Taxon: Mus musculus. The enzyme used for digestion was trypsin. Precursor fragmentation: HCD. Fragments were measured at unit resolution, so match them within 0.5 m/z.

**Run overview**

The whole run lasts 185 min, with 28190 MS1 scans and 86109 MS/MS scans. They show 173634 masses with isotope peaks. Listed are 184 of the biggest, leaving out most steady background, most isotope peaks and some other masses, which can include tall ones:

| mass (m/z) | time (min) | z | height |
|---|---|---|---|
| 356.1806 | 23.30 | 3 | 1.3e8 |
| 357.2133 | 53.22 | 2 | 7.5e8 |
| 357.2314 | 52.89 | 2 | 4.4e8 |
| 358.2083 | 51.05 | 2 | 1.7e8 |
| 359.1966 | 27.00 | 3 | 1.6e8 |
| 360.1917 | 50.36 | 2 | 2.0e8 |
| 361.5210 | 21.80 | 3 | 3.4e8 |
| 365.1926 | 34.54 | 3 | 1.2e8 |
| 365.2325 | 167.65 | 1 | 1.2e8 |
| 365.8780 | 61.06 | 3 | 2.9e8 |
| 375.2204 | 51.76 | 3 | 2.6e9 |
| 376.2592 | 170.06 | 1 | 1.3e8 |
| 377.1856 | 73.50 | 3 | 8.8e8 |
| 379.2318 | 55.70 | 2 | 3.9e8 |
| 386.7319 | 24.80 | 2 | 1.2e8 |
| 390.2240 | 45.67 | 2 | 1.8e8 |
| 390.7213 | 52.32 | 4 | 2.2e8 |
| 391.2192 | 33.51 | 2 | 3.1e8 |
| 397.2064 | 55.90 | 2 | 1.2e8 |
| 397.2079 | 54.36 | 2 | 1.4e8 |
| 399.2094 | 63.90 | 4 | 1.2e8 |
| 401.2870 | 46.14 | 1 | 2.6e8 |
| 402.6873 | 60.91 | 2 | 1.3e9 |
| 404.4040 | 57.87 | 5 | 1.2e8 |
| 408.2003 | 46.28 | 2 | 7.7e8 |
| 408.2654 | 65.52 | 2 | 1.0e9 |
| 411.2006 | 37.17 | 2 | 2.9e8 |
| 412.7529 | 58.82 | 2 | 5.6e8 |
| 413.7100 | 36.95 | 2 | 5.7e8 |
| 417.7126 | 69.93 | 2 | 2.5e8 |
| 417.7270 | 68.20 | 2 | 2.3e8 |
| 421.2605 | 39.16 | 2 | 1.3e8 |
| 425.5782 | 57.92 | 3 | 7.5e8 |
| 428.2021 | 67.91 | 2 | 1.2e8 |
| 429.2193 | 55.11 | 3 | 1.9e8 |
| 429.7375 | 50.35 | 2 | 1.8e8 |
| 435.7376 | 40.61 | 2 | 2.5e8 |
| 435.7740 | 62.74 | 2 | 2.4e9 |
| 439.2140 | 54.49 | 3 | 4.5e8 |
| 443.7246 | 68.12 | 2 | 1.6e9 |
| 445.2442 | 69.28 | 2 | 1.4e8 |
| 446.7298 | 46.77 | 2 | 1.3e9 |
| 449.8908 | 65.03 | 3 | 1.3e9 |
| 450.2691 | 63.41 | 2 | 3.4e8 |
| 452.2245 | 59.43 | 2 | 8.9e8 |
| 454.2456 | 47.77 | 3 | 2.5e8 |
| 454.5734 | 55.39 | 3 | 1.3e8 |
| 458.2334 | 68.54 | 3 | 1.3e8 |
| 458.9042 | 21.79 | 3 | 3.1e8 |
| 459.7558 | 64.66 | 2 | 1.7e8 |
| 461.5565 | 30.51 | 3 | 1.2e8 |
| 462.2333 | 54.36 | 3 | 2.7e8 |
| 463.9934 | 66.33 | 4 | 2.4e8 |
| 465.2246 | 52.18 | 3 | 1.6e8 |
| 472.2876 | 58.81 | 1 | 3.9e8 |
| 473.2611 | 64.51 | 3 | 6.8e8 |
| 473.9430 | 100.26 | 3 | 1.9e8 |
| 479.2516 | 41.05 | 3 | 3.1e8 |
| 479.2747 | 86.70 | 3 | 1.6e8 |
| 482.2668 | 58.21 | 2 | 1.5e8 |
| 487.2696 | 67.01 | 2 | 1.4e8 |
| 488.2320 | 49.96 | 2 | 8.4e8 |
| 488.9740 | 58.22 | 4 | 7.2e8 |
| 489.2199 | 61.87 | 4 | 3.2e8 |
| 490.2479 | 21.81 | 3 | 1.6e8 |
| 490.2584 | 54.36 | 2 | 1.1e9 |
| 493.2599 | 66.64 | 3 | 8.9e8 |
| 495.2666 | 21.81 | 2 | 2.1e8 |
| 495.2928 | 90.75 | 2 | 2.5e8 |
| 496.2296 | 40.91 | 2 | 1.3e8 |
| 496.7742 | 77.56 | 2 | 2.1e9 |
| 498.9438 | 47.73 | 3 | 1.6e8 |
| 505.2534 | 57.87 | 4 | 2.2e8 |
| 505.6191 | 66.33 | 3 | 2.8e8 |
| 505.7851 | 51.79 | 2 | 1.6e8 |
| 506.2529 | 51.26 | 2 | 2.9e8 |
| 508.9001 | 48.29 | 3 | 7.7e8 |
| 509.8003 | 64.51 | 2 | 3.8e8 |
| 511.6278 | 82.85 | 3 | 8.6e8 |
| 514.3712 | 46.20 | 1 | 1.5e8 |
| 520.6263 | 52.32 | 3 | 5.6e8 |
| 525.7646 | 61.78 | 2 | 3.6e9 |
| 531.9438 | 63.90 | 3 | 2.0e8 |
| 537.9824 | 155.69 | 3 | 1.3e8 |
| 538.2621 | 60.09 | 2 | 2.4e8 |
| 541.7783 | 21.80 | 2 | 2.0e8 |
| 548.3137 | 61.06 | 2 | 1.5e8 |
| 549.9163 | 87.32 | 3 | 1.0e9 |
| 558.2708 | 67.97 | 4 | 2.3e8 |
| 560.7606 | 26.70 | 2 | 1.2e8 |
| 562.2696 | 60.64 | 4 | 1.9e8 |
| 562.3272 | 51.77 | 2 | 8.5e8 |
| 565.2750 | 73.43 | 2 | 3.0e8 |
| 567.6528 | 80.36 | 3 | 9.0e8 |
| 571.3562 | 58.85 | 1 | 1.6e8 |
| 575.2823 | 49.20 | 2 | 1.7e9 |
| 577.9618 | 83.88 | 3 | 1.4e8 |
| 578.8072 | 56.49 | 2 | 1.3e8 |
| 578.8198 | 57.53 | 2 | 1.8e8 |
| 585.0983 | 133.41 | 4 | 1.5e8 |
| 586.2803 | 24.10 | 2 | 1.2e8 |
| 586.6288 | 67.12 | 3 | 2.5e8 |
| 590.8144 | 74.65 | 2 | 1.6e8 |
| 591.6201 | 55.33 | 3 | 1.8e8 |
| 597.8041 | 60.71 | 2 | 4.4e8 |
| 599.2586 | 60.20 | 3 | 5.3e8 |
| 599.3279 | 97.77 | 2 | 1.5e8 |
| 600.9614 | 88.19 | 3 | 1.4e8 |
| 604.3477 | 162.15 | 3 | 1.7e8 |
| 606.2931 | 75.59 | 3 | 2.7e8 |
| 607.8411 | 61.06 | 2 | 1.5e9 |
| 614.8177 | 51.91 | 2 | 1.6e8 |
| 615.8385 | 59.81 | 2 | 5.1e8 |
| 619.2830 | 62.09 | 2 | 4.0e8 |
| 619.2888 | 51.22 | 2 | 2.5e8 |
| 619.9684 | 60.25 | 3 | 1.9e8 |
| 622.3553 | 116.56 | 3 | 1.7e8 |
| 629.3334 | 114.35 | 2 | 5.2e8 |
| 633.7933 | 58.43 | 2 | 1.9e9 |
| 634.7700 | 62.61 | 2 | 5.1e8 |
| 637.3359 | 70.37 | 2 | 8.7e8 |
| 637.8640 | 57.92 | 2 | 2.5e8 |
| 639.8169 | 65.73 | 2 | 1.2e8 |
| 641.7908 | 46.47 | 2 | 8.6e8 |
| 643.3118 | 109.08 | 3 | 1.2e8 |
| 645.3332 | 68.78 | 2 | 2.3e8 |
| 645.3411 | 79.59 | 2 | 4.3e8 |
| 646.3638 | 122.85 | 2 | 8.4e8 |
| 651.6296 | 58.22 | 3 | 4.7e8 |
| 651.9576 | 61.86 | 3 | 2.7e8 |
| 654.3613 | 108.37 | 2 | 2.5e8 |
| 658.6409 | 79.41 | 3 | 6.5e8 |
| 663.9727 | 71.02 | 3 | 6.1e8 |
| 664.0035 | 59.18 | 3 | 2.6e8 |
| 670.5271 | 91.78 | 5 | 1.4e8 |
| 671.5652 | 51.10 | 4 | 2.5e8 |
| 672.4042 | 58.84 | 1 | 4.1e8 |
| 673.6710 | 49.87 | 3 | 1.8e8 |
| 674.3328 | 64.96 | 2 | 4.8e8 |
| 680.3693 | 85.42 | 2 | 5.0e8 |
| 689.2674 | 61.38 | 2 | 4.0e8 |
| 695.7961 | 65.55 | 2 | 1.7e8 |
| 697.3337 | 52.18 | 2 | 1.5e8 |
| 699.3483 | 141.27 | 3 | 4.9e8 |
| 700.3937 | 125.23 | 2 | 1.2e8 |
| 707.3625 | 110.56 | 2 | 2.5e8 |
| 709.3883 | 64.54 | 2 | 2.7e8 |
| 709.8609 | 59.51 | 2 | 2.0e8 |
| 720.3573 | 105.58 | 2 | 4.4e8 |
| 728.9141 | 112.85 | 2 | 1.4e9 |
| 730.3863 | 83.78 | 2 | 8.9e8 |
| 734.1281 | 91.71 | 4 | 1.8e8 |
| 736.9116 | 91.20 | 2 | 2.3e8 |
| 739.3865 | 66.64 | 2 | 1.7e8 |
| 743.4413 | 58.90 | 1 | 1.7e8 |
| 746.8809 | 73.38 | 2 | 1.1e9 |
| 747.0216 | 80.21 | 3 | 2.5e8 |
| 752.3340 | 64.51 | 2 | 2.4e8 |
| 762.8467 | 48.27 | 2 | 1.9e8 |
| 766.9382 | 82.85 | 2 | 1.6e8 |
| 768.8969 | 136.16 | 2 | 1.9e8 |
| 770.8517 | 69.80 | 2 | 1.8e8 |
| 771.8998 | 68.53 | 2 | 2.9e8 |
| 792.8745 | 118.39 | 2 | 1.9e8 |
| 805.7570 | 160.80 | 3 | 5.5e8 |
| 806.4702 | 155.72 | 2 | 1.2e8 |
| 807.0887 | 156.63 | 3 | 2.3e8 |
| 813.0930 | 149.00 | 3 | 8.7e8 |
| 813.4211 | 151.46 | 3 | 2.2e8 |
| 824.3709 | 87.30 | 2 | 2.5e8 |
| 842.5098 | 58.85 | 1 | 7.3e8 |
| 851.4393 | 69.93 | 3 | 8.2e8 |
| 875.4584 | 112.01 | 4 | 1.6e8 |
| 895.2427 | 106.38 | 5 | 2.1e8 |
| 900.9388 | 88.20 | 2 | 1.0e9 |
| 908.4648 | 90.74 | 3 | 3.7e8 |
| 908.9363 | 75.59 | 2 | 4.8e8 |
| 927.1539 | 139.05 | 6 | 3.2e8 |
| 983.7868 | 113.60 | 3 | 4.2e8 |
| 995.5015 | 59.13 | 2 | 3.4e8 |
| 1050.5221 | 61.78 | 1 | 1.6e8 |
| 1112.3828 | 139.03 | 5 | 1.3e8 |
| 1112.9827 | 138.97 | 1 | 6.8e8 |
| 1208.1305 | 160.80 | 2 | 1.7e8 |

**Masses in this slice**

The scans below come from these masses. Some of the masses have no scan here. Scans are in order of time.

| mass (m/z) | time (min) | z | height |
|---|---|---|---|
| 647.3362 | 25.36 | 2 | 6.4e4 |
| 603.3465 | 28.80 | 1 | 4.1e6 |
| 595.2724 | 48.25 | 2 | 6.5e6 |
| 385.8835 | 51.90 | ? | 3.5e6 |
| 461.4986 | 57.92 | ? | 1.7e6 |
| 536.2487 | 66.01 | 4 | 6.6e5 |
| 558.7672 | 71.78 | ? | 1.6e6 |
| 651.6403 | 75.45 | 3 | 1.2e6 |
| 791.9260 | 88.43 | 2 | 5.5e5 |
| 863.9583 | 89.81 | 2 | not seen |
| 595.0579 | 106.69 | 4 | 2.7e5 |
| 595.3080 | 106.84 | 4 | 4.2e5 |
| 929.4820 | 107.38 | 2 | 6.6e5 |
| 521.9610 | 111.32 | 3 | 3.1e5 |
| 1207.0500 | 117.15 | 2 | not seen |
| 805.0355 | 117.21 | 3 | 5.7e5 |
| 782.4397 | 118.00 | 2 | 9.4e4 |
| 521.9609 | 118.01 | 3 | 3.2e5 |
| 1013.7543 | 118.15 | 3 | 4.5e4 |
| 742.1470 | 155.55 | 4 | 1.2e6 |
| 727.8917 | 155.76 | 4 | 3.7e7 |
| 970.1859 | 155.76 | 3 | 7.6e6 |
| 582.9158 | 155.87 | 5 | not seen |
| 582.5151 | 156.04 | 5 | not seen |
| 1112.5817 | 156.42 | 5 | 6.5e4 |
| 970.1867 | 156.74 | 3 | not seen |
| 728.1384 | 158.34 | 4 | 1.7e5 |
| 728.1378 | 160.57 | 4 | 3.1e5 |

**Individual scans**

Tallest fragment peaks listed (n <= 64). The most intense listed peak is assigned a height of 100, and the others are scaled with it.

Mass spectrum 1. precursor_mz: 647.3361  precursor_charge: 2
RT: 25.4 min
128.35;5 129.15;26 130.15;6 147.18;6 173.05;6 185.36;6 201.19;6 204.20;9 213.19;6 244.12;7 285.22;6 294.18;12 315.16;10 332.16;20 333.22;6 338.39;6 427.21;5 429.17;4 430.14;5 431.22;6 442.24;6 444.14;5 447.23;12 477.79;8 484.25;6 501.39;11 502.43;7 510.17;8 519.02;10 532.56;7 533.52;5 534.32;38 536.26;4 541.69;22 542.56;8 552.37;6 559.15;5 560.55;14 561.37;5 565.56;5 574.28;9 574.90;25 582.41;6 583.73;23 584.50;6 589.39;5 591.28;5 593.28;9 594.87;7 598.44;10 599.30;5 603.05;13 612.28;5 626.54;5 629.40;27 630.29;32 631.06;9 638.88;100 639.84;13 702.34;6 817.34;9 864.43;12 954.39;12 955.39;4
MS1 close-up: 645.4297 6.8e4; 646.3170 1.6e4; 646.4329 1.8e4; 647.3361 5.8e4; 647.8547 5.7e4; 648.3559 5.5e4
Sequence: no confident match

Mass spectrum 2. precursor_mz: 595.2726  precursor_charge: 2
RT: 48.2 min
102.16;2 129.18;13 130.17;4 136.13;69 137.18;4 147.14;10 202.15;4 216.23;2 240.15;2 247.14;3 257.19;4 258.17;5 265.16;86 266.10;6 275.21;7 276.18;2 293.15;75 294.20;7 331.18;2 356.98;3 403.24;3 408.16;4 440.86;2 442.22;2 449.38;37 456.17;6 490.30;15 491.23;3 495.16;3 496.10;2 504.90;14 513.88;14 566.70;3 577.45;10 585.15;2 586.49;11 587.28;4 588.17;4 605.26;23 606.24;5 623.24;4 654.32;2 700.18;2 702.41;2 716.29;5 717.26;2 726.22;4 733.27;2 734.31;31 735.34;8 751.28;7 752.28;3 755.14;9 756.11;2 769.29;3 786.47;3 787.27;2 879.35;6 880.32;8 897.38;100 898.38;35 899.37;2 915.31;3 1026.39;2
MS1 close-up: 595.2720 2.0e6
Sequence: YEYEDSKQK
How sure: 0.99
Annotated peaks: 897.38 y7+, 265.16 a2+, 293.15 b2+, 449.38 y7++, 898.38 y7+ isotope, 734.31 y6+, 605.26 y5+, 490.30 y4+, 504.90 y8-H2O++, 513.88 y8++, 129.18 y1-H2O+, 586.49 precursor-H2O++, 147.14 y1+, 880.32 y7-NH3+, 735.34 y6+ isotope, 275.21 y2+, 456.17 b3+, 879.35 y7-H2O+, 716.29 y6-H2O+, 606.24 y5+ isotope, 258.17 y2-NH3+, 257.19 y2-H2O+, 403.24 y3+, 915.31 b7+, 491.23 y4+ isotope, 769.29 b6-H2O+, 787.27 b6+, 585.15 b4+, 700.18 b5+

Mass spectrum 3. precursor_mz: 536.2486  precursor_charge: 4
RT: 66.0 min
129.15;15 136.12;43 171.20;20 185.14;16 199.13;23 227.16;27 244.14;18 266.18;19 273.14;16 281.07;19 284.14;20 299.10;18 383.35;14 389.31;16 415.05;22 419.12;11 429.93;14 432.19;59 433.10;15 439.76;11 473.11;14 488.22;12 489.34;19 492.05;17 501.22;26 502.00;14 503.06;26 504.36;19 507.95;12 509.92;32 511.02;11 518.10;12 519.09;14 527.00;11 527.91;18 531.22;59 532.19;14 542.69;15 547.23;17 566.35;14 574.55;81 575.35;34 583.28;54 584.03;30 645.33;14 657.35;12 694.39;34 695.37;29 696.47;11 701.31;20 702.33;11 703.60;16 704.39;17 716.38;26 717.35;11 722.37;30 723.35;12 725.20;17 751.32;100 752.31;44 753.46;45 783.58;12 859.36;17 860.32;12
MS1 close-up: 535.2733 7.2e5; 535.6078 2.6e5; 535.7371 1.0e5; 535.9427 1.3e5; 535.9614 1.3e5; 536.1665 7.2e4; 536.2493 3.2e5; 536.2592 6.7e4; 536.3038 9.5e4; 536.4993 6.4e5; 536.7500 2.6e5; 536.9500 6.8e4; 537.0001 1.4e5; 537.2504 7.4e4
Sequence: QHDFFK[Carbamidomethyl]SAM[Oxidation]PEGYVQER
How sure: 0.70
Annotated peaks: 751.32 y6+, 432.19 y3+, 531.22 y4+, 583.28 b9++, 752.31 y6+ isotope, 136.12 Imm-Y, 694.39 y5+, 509.92 b8++, 266.18 b2+ or y4++, 489.34 y8++, 433.10 y3+ isotope, 532.19 y4+ isotope

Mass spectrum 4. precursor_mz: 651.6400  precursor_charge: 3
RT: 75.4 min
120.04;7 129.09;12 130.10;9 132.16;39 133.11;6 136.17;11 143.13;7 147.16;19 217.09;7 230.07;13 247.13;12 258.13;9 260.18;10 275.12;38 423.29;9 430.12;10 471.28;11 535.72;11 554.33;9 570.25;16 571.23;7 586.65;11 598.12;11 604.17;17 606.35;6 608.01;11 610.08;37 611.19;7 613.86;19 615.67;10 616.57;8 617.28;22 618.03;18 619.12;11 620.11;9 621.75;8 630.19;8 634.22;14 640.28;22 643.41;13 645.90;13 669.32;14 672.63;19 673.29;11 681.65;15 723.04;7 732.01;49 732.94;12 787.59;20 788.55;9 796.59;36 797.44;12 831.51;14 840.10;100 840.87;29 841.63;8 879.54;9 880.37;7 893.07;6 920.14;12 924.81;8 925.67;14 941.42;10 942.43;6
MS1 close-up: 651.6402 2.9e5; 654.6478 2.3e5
Sequence: NC[Carbamidomethyl]SETQYESK[Carbamidomethyl]VFYLK
How sure: 0.65
Annotated peaks: 840.10 y13++, 732.01 y11++, 275.12 b2+, 796.59 y12++, 617.28 y9++, 613.86 y14+++, 147.16 y1+, 570.25 y4+, 681.65 y10++, 669.32 y5+, 645.90 precursor-H2O+++, 247.13 a2+, 129.09 y1-H2O+, 920.14 y14++, 136.17 Imm-Y, 471.28 y7++, 535.72 y8++, 260.18 y2+, 941.42 y7+, 258.13 b2-NH3+, 423.29 y3+, 120.04 Imm-F, 723.04 y11-H2O++, 571.23 y4+ isotope, 942.43 y7+ isotope

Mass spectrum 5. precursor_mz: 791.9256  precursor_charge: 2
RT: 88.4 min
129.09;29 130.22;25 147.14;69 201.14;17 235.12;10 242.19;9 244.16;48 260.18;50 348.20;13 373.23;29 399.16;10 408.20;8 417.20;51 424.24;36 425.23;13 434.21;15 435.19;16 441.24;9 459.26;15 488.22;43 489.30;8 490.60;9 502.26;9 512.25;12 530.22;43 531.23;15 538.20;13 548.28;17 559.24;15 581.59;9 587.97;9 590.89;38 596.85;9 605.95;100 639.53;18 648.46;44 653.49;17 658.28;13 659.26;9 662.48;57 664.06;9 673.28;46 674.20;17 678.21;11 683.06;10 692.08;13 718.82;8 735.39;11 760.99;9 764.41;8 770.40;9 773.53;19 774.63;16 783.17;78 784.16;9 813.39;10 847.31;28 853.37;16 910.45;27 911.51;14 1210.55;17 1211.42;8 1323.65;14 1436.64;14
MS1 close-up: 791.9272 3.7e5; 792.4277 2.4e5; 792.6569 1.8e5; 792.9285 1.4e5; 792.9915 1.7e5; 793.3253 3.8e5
Sequence: LSSDRNPPIDDLIK
How sure: 0.99
Annotated peaks: 605.95 b11++, 783.17 precursor-H2O++, 147.14 y1+, 662.48 b12++, 260.18 y2+ or a3+, 673.28 b6+, 648.46 y11++, 488.22 y4+, 590.89 y10++, 373.23 y3+, 129.09 y1-H2O+, 910.45 y8+, 674.20 b6+ isotope, 201.14 b2+, 548.28 b10++, 1210.55 b11+, 434.21 b8++, 559.24 b5+, 911.51 y8+ isotope, 1436.64 b13+, 1323.65 b12+, 692.08 y12++, 735.39 y13++, 813.39 y7+, 770.40 b7+, 242.19 y2-H2O+, 489.30 y4+ isotope, 718.82 b13++, 1211.42 b11+ isotope

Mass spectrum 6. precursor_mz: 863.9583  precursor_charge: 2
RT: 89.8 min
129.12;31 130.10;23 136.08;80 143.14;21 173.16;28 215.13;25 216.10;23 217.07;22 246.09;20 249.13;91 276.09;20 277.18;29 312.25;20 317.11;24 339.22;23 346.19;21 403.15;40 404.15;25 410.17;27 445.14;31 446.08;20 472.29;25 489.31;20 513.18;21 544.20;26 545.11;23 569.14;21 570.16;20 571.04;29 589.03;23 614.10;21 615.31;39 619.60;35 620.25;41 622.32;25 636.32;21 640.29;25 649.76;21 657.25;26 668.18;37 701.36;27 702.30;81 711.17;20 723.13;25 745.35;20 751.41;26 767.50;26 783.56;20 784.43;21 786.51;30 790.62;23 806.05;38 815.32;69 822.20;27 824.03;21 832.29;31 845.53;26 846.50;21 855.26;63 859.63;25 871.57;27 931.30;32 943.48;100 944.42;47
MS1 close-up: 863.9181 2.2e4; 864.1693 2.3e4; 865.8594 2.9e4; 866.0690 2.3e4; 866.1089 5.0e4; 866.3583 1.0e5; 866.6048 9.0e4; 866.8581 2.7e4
Sequence: ATSDNPVVQLSAVQAAR
How sure: 0.99
Annotated peaks: 943.48 y9+, 702.30 y7+, 815.32 y8+, 855.26 precursor-H2O++, 944.42 y9+ isotope, 620.25 y12++, 615.31 y6+, 668.18 b7-NH3+, 445.14 y4+, 173.16 b2+, 544.20 y5+, 657.25 a7+, 317.11 y3+, 569.14 b6-NH3+, 784.43 b8+, 246.09 y2+

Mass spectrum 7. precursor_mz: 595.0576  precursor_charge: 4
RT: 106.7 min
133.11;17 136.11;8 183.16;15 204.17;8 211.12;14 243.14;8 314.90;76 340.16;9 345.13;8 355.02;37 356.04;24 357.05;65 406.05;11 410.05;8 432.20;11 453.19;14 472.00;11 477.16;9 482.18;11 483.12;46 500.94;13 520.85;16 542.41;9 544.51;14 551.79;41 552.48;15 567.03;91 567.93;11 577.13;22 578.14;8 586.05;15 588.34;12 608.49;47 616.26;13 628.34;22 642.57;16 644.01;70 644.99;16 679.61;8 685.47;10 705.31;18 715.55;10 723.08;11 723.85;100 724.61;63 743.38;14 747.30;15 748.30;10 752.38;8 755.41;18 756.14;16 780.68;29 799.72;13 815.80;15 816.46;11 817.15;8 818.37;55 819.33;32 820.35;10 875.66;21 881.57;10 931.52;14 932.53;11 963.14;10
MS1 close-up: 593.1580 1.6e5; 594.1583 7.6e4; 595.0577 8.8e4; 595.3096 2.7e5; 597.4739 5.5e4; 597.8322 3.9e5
Sequence: LPLEYMAIC[Carbamidomethyl]ALC[Carbamidomethyl]AKDPVKER
How sure: 0.99
Annotated peaks: 723.85 y12++, 314.90 y5++, 644.01 y11++, 818.37 b7+, 608.49 y10++, 483.12 y12+++, 551.79 y9++, 819.33 b7+ isotope, 780.68 y13++, 628.34 y5+, 875.66 b15++, 642.57 y16+++, 520.85 y13+++, 747.30 b6+, 183.16 a2+, 815.80 y14++, 544.51 y14+++, 211.12 b2+, 743.38 y6+, 931.52 b8+, 453.19 b4+, 616.26 b5+, 588.34 a5+ or y15+++, 472.00 y8++, 432.20 y3+, 963.14 y16++, 881.57 y15++, 136.11 Imm-Y

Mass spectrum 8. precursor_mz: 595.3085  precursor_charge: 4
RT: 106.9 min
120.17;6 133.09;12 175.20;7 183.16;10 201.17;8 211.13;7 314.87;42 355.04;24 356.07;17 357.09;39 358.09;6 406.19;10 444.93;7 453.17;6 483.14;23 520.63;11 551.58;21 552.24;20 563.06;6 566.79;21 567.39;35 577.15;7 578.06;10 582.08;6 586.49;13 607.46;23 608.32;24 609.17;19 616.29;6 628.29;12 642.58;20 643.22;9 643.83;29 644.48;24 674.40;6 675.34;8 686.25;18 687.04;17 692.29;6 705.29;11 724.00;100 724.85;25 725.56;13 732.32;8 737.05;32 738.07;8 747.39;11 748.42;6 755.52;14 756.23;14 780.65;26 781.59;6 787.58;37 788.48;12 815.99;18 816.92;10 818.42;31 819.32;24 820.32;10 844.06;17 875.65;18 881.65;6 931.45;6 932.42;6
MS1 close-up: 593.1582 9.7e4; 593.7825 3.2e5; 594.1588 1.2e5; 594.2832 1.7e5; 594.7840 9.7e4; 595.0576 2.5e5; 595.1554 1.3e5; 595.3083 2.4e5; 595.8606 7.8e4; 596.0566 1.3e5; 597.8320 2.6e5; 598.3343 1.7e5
Sequence: LPLEYMAIC[Carbamidomethyl]ALC[Carbamidomethyl]AKDPVKER via the M+1 peak
How sure: 0.99
Annotated peaks: 724.00 y12++, 314.87 y5++, 818.42 b7+, 643.83 y11++, 780.65 y13++, 608.32 y10++, 483.14 y12+++, 642.58 y16+++, 875.65 b15++, 815.99 y14++, 755.52 y19+++, 628.29 y5+, 747.39 b6+, 406.19 y10+++, 183.16 a2+, 211.13 b2+, 175.20 y1+, 748.42 b6+ isotope, 881.65 y15++, 931.45 b8+, 453.17 b4+, 616.29 b5+

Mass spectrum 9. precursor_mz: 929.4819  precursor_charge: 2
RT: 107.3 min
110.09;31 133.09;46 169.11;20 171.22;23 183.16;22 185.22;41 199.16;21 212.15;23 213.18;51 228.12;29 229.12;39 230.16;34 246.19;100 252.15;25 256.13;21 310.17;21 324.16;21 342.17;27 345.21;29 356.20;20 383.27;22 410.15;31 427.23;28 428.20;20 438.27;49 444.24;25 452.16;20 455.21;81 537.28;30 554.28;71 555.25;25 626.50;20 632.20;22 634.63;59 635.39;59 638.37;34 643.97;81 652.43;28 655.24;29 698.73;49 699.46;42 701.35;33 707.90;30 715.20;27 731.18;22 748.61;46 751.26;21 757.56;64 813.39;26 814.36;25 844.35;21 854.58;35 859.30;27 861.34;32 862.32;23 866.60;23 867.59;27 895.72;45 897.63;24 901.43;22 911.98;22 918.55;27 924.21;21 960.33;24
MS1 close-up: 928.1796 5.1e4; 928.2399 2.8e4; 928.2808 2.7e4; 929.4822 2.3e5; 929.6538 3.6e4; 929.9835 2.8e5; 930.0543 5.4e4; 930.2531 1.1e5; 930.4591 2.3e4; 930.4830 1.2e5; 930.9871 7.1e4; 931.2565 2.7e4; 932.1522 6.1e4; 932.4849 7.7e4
Sequence: AVGNIVTGTDEQTQVVLN
How sure: 0.99
Annotated peaks: 246.19 y2+, 455.21 b5+, 554.28 b6+, 438.27 b5-NH3+, 133.09 y1+, 638.37 b7-NH3+, 537.28 b6-NH3+, 655.24 b7+, 228.12 b3+, 345.21 y3+, 427.23 a5+ or y4-NH3+, 342.17 b4+, 813.39 b9+, 555.25 b6+ isotope, 444.24 y4+, 171.22 b2+, 324.16 b4-H2O+

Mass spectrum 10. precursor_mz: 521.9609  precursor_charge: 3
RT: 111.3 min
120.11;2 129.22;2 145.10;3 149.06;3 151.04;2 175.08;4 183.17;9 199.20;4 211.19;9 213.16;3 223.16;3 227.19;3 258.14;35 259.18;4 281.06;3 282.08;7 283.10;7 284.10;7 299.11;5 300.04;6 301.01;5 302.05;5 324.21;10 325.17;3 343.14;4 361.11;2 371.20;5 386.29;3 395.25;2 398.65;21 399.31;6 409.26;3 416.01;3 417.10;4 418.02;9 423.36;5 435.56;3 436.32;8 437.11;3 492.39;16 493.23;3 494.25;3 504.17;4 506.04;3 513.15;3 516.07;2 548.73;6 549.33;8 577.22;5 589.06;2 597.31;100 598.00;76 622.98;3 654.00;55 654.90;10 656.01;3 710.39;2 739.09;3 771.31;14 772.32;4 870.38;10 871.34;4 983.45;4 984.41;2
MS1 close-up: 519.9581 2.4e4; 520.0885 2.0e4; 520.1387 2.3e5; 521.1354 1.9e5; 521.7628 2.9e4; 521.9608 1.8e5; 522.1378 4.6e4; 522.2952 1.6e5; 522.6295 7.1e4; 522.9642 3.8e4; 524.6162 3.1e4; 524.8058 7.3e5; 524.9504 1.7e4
Sequence: SGILPILVH[Carbamidomethyl]C[Carbamidomethyl]LER
How sure: 0.90
Annotated peaks: 597.31 y9++, 654.00 y10++, 258.14 b3+, 398.65 y9+++, 492.39 y7++, 771.31 y5+, 870.38 y6+, 548.73 y8++, 577.22 y4+, 371.20 b4+, 772.32 y5+ isotope, 983.45 y7+, 871.34 y6+ isotope, 175.08 y1+, 739.09 y12++, 145.10 b2+, 984.41 y7+ isotope

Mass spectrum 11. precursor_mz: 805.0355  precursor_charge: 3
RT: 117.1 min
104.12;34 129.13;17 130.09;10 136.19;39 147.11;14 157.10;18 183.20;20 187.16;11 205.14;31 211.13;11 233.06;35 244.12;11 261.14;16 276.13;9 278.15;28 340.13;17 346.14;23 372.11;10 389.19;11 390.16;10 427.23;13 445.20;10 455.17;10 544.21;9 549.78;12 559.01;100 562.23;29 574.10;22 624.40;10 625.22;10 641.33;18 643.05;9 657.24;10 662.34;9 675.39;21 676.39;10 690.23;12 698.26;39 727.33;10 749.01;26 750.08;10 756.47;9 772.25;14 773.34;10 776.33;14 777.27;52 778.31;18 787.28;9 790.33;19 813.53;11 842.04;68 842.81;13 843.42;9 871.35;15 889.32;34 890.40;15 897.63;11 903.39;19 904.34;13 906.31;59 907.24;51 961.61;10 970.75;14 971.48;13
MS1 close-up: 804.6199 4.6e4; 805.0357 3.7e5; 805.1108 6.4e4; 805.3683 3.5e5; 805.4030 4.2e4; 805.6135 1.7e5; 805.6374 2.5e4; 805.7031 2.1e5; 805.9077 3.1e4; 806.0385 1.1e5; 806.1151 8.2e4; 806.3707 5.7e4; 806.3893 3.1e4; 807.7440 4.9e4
Sequence: TMLLDSEVYNMPLESQGDENK
How sure: 0.99
Annotated peaks: 559.01 y10++, 906.31 y8+, 777.27 y7+, 136.19 Imm-Y, 698.26 b12++, 233.06 b2+, 889.32 b8+, 104.12 Imm-M, 205.14 a2+, 562.23 y5+, 346.14 b3+, 790.33 b7+, 778.31 y7+ isotope, 261.14 y2+, 871.35 b8-H2O+, 890.40 b8+ isotope, 147.11 y1+, 690.23 y6+, 389.19 y7++, 244.12 y2-NH3+, 624.40 y11++, 372.11 y3-H2O+, 390.16 y3+, 544.21 y5-H2O+

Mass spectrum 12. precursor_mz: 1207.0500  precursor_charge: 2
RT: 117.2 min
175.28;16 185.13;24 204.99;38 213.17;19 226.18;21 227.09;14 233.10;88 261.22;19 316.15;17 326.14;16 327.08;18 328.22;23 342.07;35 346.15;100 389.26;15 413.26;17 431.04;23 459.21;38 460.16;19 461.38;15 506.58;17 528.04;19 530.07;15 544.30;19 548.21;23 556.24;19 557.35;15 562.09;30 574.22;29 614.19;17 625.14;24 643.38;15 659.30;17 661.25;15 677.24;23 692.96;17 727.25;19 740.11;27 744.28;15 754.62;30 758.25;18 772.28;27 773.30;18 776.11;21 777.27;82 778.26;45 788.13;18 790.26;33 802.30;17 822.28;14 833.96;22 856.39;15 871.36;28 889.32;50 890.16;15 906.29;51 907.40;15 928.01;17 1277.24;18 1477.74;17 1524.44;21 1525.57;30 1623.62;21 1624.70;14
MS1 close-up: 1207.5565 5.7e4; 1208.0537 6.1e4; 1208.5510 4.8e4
Same neutral mass as scan 11, at another charge and at about the same time. Recurring here: that scan's b2+, b3+, b7+, b8+, y2+, y5+, y7+ and y8+.
Sequence: TMLLDSEVYNMPLESQGDENK
How sure: 0.99
Annotated peaks: 346.15 b3+, 233.10 b2+, 777.27 y7+, 906.29 y8+, 889.32 b8+, 778.26 y7+ isotope, 459.21 b4+, 204.99 a2+, 790.26 b7+, 562.09 y5+, 574.22 b5+, 871.36 b8-H2O+, 772.28 b7-H2O+, 328.22 b3-H2O+, 1623.62 y14+, 1524.44 y13+, 261.22 y2+, 556.24 b5-H2O+, 661.25 b6+, 907.40 y8+ isotope, 643.38 b6-H2O+, 890.16 b8+ isotope, 1624.70 y14+ isotope

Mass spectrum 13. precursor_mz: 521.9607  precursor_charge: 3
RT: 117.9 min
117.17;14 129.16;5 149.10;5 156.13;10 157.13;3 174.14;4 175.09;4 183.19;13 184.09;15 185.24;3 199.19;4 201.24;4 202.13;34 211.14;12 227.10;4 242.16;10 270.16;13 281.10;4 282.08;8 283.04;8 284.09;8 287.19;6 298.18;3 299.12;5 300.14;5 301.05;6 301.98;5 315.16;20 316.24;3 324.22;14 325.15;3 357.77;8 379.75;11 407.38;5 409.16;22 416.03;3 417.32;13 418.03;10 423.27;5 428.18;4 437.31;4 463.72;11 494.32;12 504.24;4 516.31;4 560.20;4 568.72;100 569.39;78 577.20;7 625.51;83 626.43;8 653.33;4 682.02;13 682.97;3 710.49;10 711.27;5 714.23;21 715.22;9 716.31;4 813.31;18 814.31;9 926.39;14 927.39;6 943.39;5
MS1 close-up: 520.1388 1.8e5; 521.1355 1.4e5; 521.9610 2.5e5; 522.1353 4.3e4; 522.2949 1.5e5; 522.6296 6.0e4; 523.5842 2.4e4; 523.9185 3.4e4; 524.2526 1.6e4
Sequence: [Carbamidomethyl]-SGILPILVHC[Carbamidomethyl]LER
How sure: 0.85
Annotated peaks: 568.72 y9++, 625.51 y10++, 202.13 b2+, 714.23 y5+, 315.16 b3+, 813.31 y6+, 184.09 b2-H2O+, 926.39 y7+, 117.17 a1+, 682.02 y11++, 417.32 y3+ or y10+++, 494.32 b9++, 379.75 y9+++, 463.72 y7++, 710.49 y12++, 814.31 y6+ isotope, 715.22 y5+ isotope, 577.20 y4+, 927.39 y7+ isotope, 407.38 y6++, 174.14 a2+, 428.18 b4+

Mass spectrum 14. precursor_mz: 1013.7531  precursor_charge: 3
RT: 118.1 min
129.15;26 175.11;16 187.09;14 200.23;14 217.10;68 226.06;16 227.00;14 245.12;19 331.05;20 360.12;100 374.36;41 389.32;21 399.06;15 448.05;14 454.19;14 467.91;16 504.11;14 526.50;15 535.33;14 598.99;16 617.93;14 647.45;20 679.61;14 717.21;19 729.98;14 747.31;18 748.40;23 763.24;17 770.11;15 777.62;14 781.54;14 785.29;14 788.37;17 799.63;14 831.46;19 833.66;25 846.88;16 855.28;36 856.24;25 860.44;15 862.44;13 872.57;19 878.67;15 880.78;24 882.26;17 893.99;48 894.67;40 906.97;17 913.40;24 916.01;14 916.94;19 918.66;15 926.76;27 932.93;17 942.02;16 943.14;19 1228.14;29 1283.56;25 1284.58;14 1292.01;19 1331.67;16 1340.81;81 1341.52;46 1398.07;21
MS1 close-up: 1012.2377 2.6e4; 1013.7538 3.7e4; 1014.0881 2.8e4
Sequence: PFDPQYYEDEFEDEEMLDEEGRTR
How sure: 0.99
Annotated peaks: 360.12 b3+, 1340.81 y21++, 217.10 a2+, 893.99 b14-H2O++ or y21+++, 374.36 y6++, 1228.14 y19++, 748.40 b6+, 1398.07 y22++, 943.14 y15++, 1292.01 y20++, 245.12 b2+, 747.31 y6+, 175.11 y1+, 878.67 y14++, 862.44 y7+

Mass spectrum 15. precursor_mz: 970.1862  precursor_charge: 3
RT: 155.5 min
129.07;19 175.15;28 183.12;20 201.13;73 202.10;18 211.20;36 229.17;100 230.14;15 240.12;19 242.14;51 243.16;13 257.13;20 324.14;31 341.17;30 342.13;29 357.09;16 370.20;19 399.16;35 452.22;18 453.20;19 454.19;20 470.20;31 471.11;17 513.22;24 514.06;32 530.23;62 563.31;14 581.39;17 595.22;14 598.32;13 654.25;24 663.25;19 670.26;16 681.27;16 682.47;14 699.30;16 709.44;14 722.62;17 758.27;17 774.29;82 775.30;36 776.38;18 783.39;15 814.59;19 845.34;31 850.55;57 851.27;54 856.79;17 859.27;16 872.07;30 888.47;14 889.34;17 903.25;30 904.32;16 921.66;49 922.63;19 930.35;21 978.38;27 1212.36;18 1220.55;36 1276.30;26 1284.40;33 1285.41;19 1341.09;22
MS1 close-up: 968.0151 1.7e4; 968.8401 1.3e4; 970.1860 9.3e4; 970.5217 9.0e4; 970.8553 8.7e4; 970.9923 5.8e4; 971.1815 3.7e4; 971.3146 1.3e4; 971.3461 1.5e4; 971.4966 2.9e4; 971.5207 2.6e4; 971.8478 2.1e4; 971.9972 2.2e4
Sequence: EVIQQTLAAIVDAIKLDAIEPYHSDR
How sure: 0.99
Annotated peaks: 229.17 b2+, 774.29 y6+, 201.13 a2+, 921.66 y16++, 1220.55 y22++, 775.30 y6+ isotope, 1284.40 y23++, 514.06 y4+, 324.14 b3-H2O+, 470.20 b4+, 903.25 y7+, 872.07 y15++, 175.15 y1+, 978.38 y17++, 1341.09 y24++, 453.20 b4-NH3+, 814.59 y14++, 452.22 b4-H2O+ or y7++, 856.79 y23+++, 722.62 y12++, 904.32 y7+ isotope, 699.30 b6+, 681.27 b6-H2O+, 598.32 b5+

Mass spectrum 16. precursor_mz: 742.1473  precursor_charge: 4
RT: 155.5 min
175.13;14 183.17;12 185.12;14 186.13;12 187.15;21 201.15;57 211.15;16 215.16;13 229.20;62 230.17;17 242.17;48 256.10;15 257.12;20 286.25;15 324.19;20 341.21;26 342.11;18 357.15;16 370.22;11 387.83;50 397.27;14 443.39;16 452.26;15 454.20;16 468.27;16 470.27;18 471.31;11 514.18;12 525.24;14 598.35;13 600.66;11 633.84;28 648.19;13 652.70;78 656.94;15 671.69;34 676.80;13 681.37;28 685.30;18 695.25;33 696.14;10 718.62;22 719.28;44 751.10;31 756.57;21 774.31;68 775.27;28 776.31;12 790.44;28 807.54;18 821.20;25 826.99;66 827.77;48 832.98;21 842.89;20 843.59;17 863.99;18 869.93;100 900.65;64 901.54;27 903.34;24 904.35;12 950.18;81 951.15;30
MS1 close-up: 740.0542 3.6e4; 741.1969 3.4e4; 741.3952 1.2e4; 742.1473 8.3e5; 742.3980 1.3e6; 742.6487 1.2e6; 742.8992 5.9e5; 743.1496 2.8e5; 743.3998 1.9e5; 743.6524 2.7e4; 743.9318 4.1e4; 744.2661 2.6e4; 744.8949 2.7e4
Against scan 15, the neutral mass is about 57.02 Da heavier. Shared peaks include scan 15's b2+, b4+, b5+, y1+, y4+, y6+ and y7+. Shifted by that mass, divided by the ion's charge: scan 15's y12++ to 751.10, y14++ to 842.89, y15++ to 900.65, y16++ to 950.18.
Sequence: EVIQQTLAAIVDAIK[Carbamidomethyl]LDAIEPYHSDR
How sure: 0.65
Other candidates: EVIQQTLAAIVDAIKLD[Carbamidomethyl]AIEPYHSDR, 0.05
Positional isomers that this scan does not fully resolve.
Annotated peaks for the first candidate: 950.18 y16++, 774.31 y6+, 900.65 y15++, 229.20 b2+, 201.15 a2+, 387.83 y6++, 671.69 y17+++, 695.25 y18+++, 751.10 y12++, 681.37 b6-H2O+, 775.27 y6+ isotope, 633.84 y16+++, 903.34 y7+, 832.98 y22+++, 324.19 b3-H2O+, 842.89 y14++, 807.54 y13++, 470.27 b4+, 211.15 b2-H2O+, 452.26 b4-H2O+ or y7++, 175.13 y1+, 676.80 b13++, 598.35 b5+, 514.18 y4+, 904.35 y7+ isotope

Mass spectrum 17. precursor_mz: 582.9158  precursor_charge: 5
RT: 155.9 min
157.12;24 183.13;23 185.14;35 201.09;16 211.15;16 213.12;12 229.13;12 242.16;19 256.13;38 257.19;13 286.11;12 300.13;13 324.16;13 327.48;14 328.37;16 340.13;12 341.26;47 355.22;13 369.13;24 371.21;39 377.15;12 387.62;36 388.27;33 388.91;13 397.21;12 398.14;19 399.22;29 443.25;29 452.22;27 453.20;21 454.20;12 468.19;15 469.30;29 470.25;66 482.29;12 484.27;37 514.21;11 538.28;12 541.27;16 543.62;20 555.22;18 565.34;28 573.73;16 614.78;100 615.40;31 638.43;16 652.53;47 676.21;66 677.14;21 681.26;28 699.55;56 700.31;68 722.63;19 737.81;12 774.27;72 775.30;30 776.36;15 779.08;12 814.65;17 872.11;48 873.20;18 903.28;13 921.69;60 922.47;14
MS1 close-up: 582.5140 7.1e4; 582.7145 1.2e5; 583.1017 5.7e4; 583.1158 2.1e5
Sequence: EVIQQTLAAIVDAIKLDAIEPYHSDR via the M+2 peak
How sure: 0.99
Annotated peaks: 614.78 y16+++, 774.27 y6+, 470.25 b4+, 676.21 y18+++, 921.69 y16++, 699.55 b6+, 872.11 y15++, 652.53 y17+++, 775.30 y6+ isotope, 681.26 b6-H2O+, 452.22 b4-H2O+ or y7++, 157.12 y1-H2O+, 814.65 y14++, 201.09 a2+, 211.15 b2-H2O+, 324.16 b3-H2O+, 903.28 y7+, 229.13 b2+, 779.08 y13++, 377.15 y3+, 514.21 y4+

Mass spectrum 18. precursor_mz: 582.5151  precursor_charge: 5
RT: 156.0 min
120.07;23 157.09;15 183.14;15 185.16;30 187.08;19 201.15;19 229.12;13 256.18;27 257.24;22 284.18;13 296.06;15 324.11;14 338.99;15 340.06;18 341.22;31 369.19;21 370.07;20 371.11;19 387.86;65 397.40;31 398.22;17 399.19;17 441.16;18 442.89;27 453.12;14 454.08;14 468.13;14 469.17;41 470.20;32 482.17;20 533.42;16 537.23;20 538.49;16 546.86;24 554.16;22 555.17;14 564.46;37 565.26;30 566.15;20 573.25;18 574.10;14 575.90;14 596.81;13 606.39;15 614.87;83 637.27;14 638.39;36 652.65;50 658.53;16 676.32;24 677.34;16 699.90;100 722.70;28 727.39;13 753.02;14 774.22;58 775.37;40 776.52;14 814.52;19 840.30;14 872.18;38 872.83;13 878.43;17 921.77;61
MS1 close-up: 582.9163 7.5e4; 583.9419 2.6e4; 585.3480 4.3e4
Same neutral mass as scan 15, at another charge. The peaks in common include that scan's b2+, y6+, y14++, y15++ and y16++.
Sequence: EVIQQTLAAIVDAIKLDAIEPYHSDR
How sure: 0.99
Annotated peaks: 699.90 y19+++, 614.87 y16+++, 387.86 y6++, 921.77 y16++, 774.22 y6+, 652.65 y17+++, 872.18 y15++, 201.15 a2+, 814.52 y14++, 658.53 y11++, 157.09 y1-H2O+, 324.11 b3-H2O+, 229.12 b2+

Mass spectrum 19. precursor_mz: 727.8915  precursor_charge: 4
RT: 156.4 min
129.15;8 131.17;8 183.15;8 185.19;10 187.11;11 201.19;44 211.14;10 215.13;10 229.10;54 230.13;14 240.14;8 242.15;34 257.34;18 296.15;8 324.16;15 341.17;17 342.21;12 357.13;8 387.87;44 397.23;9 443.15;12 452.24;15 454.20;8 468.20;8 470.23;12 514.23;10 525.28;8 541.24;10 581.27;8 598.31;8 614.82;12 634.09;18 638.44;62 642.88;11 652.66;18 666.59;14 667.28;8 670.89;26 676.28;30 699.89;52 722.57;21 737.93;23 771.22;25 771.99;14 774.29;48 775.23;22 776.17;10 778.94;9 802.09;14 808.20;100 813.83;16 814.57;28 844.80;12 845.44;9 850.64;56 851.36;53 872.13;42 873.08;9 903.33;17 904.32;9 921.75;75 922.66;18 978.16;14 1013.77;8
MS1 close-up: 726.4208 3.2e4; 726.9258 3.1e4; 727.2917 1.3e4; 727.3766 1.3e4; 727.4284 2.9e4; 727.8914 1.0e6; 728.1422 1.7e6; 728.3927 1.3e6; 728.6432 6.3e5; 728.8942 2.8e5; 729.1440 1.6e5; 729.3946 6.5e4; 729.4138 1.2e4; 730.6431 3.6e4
The same neutral mass as scan 15, at another charge. The peaks in common include that scan's y4+, y6+, y7+, y12++, y14++, y15++, y16++ and y17++.
Sequence: EVIQQTLAAIVDAIKLDAIEPYHSDR
How sure: 0.99
Annotated peaks: 921.75 y16++, 229.10 b2+, 699.89 y19+++, 774.29 y6+, 387.87 y6++, 201.19 a2+, 872.13 y15++, 814.57 y14++, 771.22 y21+++, 775.23 y6+ isotope, 722.57 y12++, 903.33 y7+, 452.24 b4-H2O+ or y7++, 324.16 b3-H2O+, 978.16 y17++, 614.82 y16+++, 470.23 b4+, 514.23 y4+, 211.14 b2-H2O+, 904.32 y7+ isotope, 778.94 y13++, 1013.77 y18++, 598.31 b5+, 581.27 b5-NH3+

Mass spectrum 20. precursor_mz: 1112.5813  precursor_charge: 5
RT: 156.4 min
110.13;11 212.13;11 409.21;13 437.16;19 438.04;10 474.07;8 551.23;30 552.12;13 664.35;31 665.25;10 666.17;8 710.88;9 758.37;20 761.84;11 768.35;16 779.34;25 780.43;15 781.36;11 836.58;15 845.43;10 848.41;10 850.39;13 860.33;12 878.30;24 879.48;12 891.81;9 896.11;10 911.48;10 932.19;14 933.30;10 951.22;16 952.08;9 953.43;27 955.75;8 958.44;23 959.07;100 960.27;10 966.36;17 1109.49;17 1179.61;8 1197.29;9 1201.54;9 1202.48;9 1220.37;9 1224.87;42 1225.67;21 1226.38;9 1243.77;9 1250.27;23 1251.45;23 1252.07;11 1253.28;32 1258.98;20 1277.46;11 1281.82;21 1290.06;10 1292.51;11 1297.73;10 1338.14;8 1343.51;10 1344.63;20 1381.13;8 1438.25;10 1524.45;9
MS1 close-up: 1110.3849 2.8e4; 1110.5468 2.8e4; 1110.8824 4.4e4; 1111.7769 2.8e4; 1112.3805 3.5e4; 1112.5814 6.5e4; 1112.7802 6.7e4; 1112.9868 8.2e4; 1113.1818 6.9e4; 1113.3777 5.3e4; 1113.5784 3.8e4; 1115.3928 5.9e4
Sequence: unassigned

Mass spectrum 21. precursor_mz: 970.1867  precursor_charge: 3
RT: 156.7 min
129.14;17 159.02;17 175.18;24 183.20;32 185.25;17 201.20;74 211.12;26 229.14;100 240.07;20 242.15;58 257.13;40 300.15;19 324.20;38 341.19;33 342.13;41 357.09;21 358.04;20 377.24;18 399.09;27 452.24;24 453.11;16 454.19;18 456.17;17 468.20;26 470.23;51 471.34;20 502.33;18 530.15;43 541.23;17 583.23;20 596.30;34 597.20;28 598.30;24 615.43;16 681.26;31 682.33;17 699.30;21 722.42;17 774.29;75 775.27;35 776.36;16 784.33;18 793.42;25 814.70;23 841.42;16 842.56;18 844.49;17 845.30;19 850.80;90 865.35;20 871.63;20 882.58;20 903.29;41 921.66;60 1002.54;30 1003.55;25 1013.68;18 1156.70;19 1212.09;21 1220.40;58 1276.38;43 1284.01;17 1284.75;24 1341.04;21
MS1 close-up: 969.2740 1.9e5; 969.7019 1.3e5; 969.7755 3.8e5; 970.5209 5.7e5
Same neutral mass as scan 18, in a different charge state. Recurring here: scan 18's b2+, y6+, y14++ and y16++.
Sequence: EVIQQTLAAIVDAIKLDAIEPYHSDR
How sure: 0.99
Annotated peaks: 229.14 b2+, 774.29 y6+, 201.20 a2+, 921.66 y16++, 1220.40 y22++, 470.23 b4+, 342.13 b3+, 903.29 y7+, 775.27 y6+ isotope, 681.26 b6-H2O+, 211.12 b2-H2O+, 175.18 y1+, 452.24 b4-H2O+ or y7++, 814.70 y14++, 1341.04 y24++, 699.30 b6+, 865.35 b8-H2O+, 471.34 b4+ isotope, 1013.68 y18++, 377.24 y3+, 1284.01 y23++, 722.42 y12++

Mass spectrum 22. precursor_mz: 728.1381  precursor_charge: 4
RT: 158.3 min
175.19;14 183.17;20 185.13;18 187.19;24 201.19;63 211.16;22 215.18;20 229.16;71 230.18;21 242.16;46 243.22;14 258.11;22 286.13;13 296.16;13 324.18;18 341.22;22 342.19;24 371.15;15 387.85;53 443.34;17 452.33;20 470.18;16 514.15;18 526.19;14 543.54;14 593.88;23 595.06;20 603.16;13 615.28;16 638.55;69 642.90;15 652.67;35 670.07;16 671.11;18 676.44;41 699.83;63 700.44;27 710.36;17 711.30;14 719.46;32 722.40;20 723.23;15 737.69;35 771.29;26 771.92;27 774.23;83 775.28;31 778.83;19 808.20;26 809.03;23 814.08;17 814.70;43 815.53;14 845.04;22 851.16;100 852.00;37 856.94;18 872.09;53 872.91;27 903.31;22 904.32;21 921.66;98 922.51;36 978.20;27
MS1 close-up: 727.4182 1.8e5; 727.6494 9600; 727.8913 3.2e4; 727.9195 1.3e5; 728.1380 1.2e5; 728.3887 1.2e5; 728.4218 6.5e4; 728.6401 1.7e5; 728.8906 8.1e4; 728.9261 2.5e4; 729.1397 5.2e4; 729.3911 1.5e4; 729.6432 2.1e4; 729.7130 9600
Against scan 18, the neutral mass is about 0.98 Da heavier. Shared peaks include that scan's b2+, y6+, y6++, y14++, y15++, y16++, y17+++ and y19+++.
Sequence: EVIQQ[Deamidated]TLAAIVDAIKLDAIEPYHSDR
How sure: 0.60
Other candidates: EVIQ[Deamidated]QTLAAIVDAIKLDAIEPYHSDR, 0.25; EVIQQTLAAIVDAIKLDAIEPYHSDR via the M+1 peak, 0.05
Annotated peaks for the first candidate: 921.66 y16++, 774.23 y6+, 229.16 b2+, 699.83 y19+++, 201.19 a2+, 387.85 y6++, 872.09 y15++, 814.70 y14++, 676.44 y18+++, 652.67 y17+++, 737.69 y20+++, 775.28 y6+ isotope, 978.20 y17++, 700.44 b6+, 771.29 y21+++, 342.19 b3+, 211.16 b2-H2O+, 903.31 y7+, 452.33 b4-H2O+ or y7++, 722.40 y12++, 778.83 y13++, 324.18 b3-H2O+, 514.15 y4+, 470.18 b4+, 175.19 y1+, 543.54 y14+++

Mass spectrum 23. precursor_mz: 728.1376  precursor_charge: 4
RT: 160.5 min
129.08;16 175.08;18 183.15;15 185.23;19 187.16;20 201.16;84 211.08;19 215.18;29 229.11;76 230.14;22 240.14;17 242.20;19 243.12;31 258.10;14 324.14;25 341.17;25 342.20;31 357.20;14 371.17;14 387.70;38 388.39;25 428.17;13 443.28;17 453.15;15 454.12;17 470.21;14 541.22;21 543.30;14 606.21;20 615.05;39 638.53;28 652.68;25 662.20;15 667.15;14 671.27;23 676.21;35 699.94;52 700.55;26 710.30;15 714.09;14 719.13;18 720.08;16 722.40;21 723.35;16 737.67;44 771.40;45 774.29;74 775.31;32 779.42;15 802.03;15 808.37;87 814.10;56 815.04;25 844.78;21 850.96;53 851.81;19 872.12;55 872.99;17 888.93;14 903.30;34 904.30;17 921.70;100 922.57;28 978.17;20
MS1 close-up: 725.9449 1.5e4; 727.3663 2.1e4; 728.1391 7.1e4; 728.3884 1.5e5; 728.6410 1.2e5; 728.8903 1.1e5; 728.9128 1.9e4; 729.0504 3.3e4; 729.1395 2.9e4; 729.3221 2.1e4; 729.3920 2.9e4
Sequence: EVIQ[Deamidated]QTLAAIVDAIKLDAIEPYHSDR
How sure: 0.50
Other candidates: EVIQQ[Deamidated]TLAAIVDAIKLDAIEPYHSDR, 0.40
Positional isomers that this scan does not fully resolve.
Annotated peaks for the first candidate: 921.70 y16++, 201.16 a2+, 229.11 b2+, 774.29 y6+, 814.10 y22+++ or y14++, 872.12 y15++, 699.94 y19+++, 771.40 y21+++, 737.67 y20+++, 387.70 y6++, 676.21 y18+++, 903.30 y7+, 775.31 y6+ isotope, 342.20 b3+, 324.14 b3-H2O+, 722.40 y12++, 978.17 y17++, 211.08 b2-H2O+, 175.08 y1+, 904.30 y7+ isotope

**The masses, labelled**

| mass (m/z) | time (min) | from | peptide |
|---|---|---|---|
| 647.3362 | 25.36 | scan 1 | unassigned |
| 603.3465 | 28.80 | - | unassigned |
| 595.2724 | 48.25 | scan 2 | YEYEDSKQK |
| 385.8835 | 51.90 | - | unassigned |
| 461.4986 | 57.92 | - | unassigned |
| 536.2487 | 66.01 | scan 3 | QHDFFK[Carbamidomethyl]SAM[Oxidation]PEGYVQER (uncertain) |
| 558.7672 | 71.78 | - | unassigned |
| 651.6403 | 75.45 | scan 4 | NC[Carbamidomethyl]SETQYESK[Carbamidomethyl]VFYLK (uncertain) |
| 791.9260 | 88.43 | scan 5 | LSSDRNPPIDDLIK |
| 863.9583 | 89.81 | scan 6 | ATSDNPVVQLSAVQAAR |
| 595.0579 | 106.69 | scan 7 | LPLEYMAIC[Carbamidomethyl]ALC[Carbamidomethyl]AKDPVKER |
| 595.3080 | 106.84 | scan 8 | LPLEYMAIC[Carbamidomethyl]ALC[Carbamidomethyl]AKDPVKER via the M+1 peak |
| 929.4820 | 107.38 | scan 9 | AVGNIVTGTDEQTQVVLN |
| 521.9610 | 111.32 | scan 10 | SGILPILVH[Carbamidomethyl]C[Carbamidomethyl]LER |
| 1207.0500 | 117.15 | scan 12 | TMLLDSEVYNMPLESQGDENK |
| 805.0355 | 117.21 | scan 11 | TMLLDSEVYNMPLESQGDENK |
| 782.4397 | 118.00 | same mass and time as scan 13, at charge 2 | [Carbamidomethyl]-SGILPILVHC[Carbamidomethyl]LER |
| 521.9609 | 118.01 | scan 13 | [Carbamidomethyl]-SGILPILVHC[Carbamidomethyl]LER |
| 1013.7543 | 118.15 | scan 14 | PFDPQYYEDEFEDEEMLDEEGRTR |
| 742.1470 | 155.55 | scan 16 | EVIQQTLAAIVDAIK[Carbamidomethyl]LDAIEPYHSDR (uncertain) |
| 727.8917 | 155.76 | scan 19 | EVIQQTLAAIVDAIKLDAIEPYHSDR |
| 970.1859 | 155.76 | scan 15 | EVIQQTLAAIVDAIKLDAIEPYHSDR |
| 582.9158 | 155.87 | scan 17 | EVIQQTLAAIVDAIKLDAIEPYHSDR via the M+2 peak |
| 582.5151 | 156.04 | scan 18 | EVIQQTLAAIVDAIKLDAIEPYHSDR |
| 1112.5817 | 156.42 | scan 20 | unassigned |
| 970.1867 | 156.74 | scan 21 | EVIQQTLAAIVDAIKLDAIEPYHSDR |
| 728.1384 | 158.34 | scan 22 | EVIQQ[Deamidated]TLAAIVDAIKLDAIEPYHSDR (modification uncertain) |
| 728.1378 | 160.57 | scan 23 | EVIQ[Deamidated]QTLAAIVDAIKLDAIEPYHSDR (site uncertain) |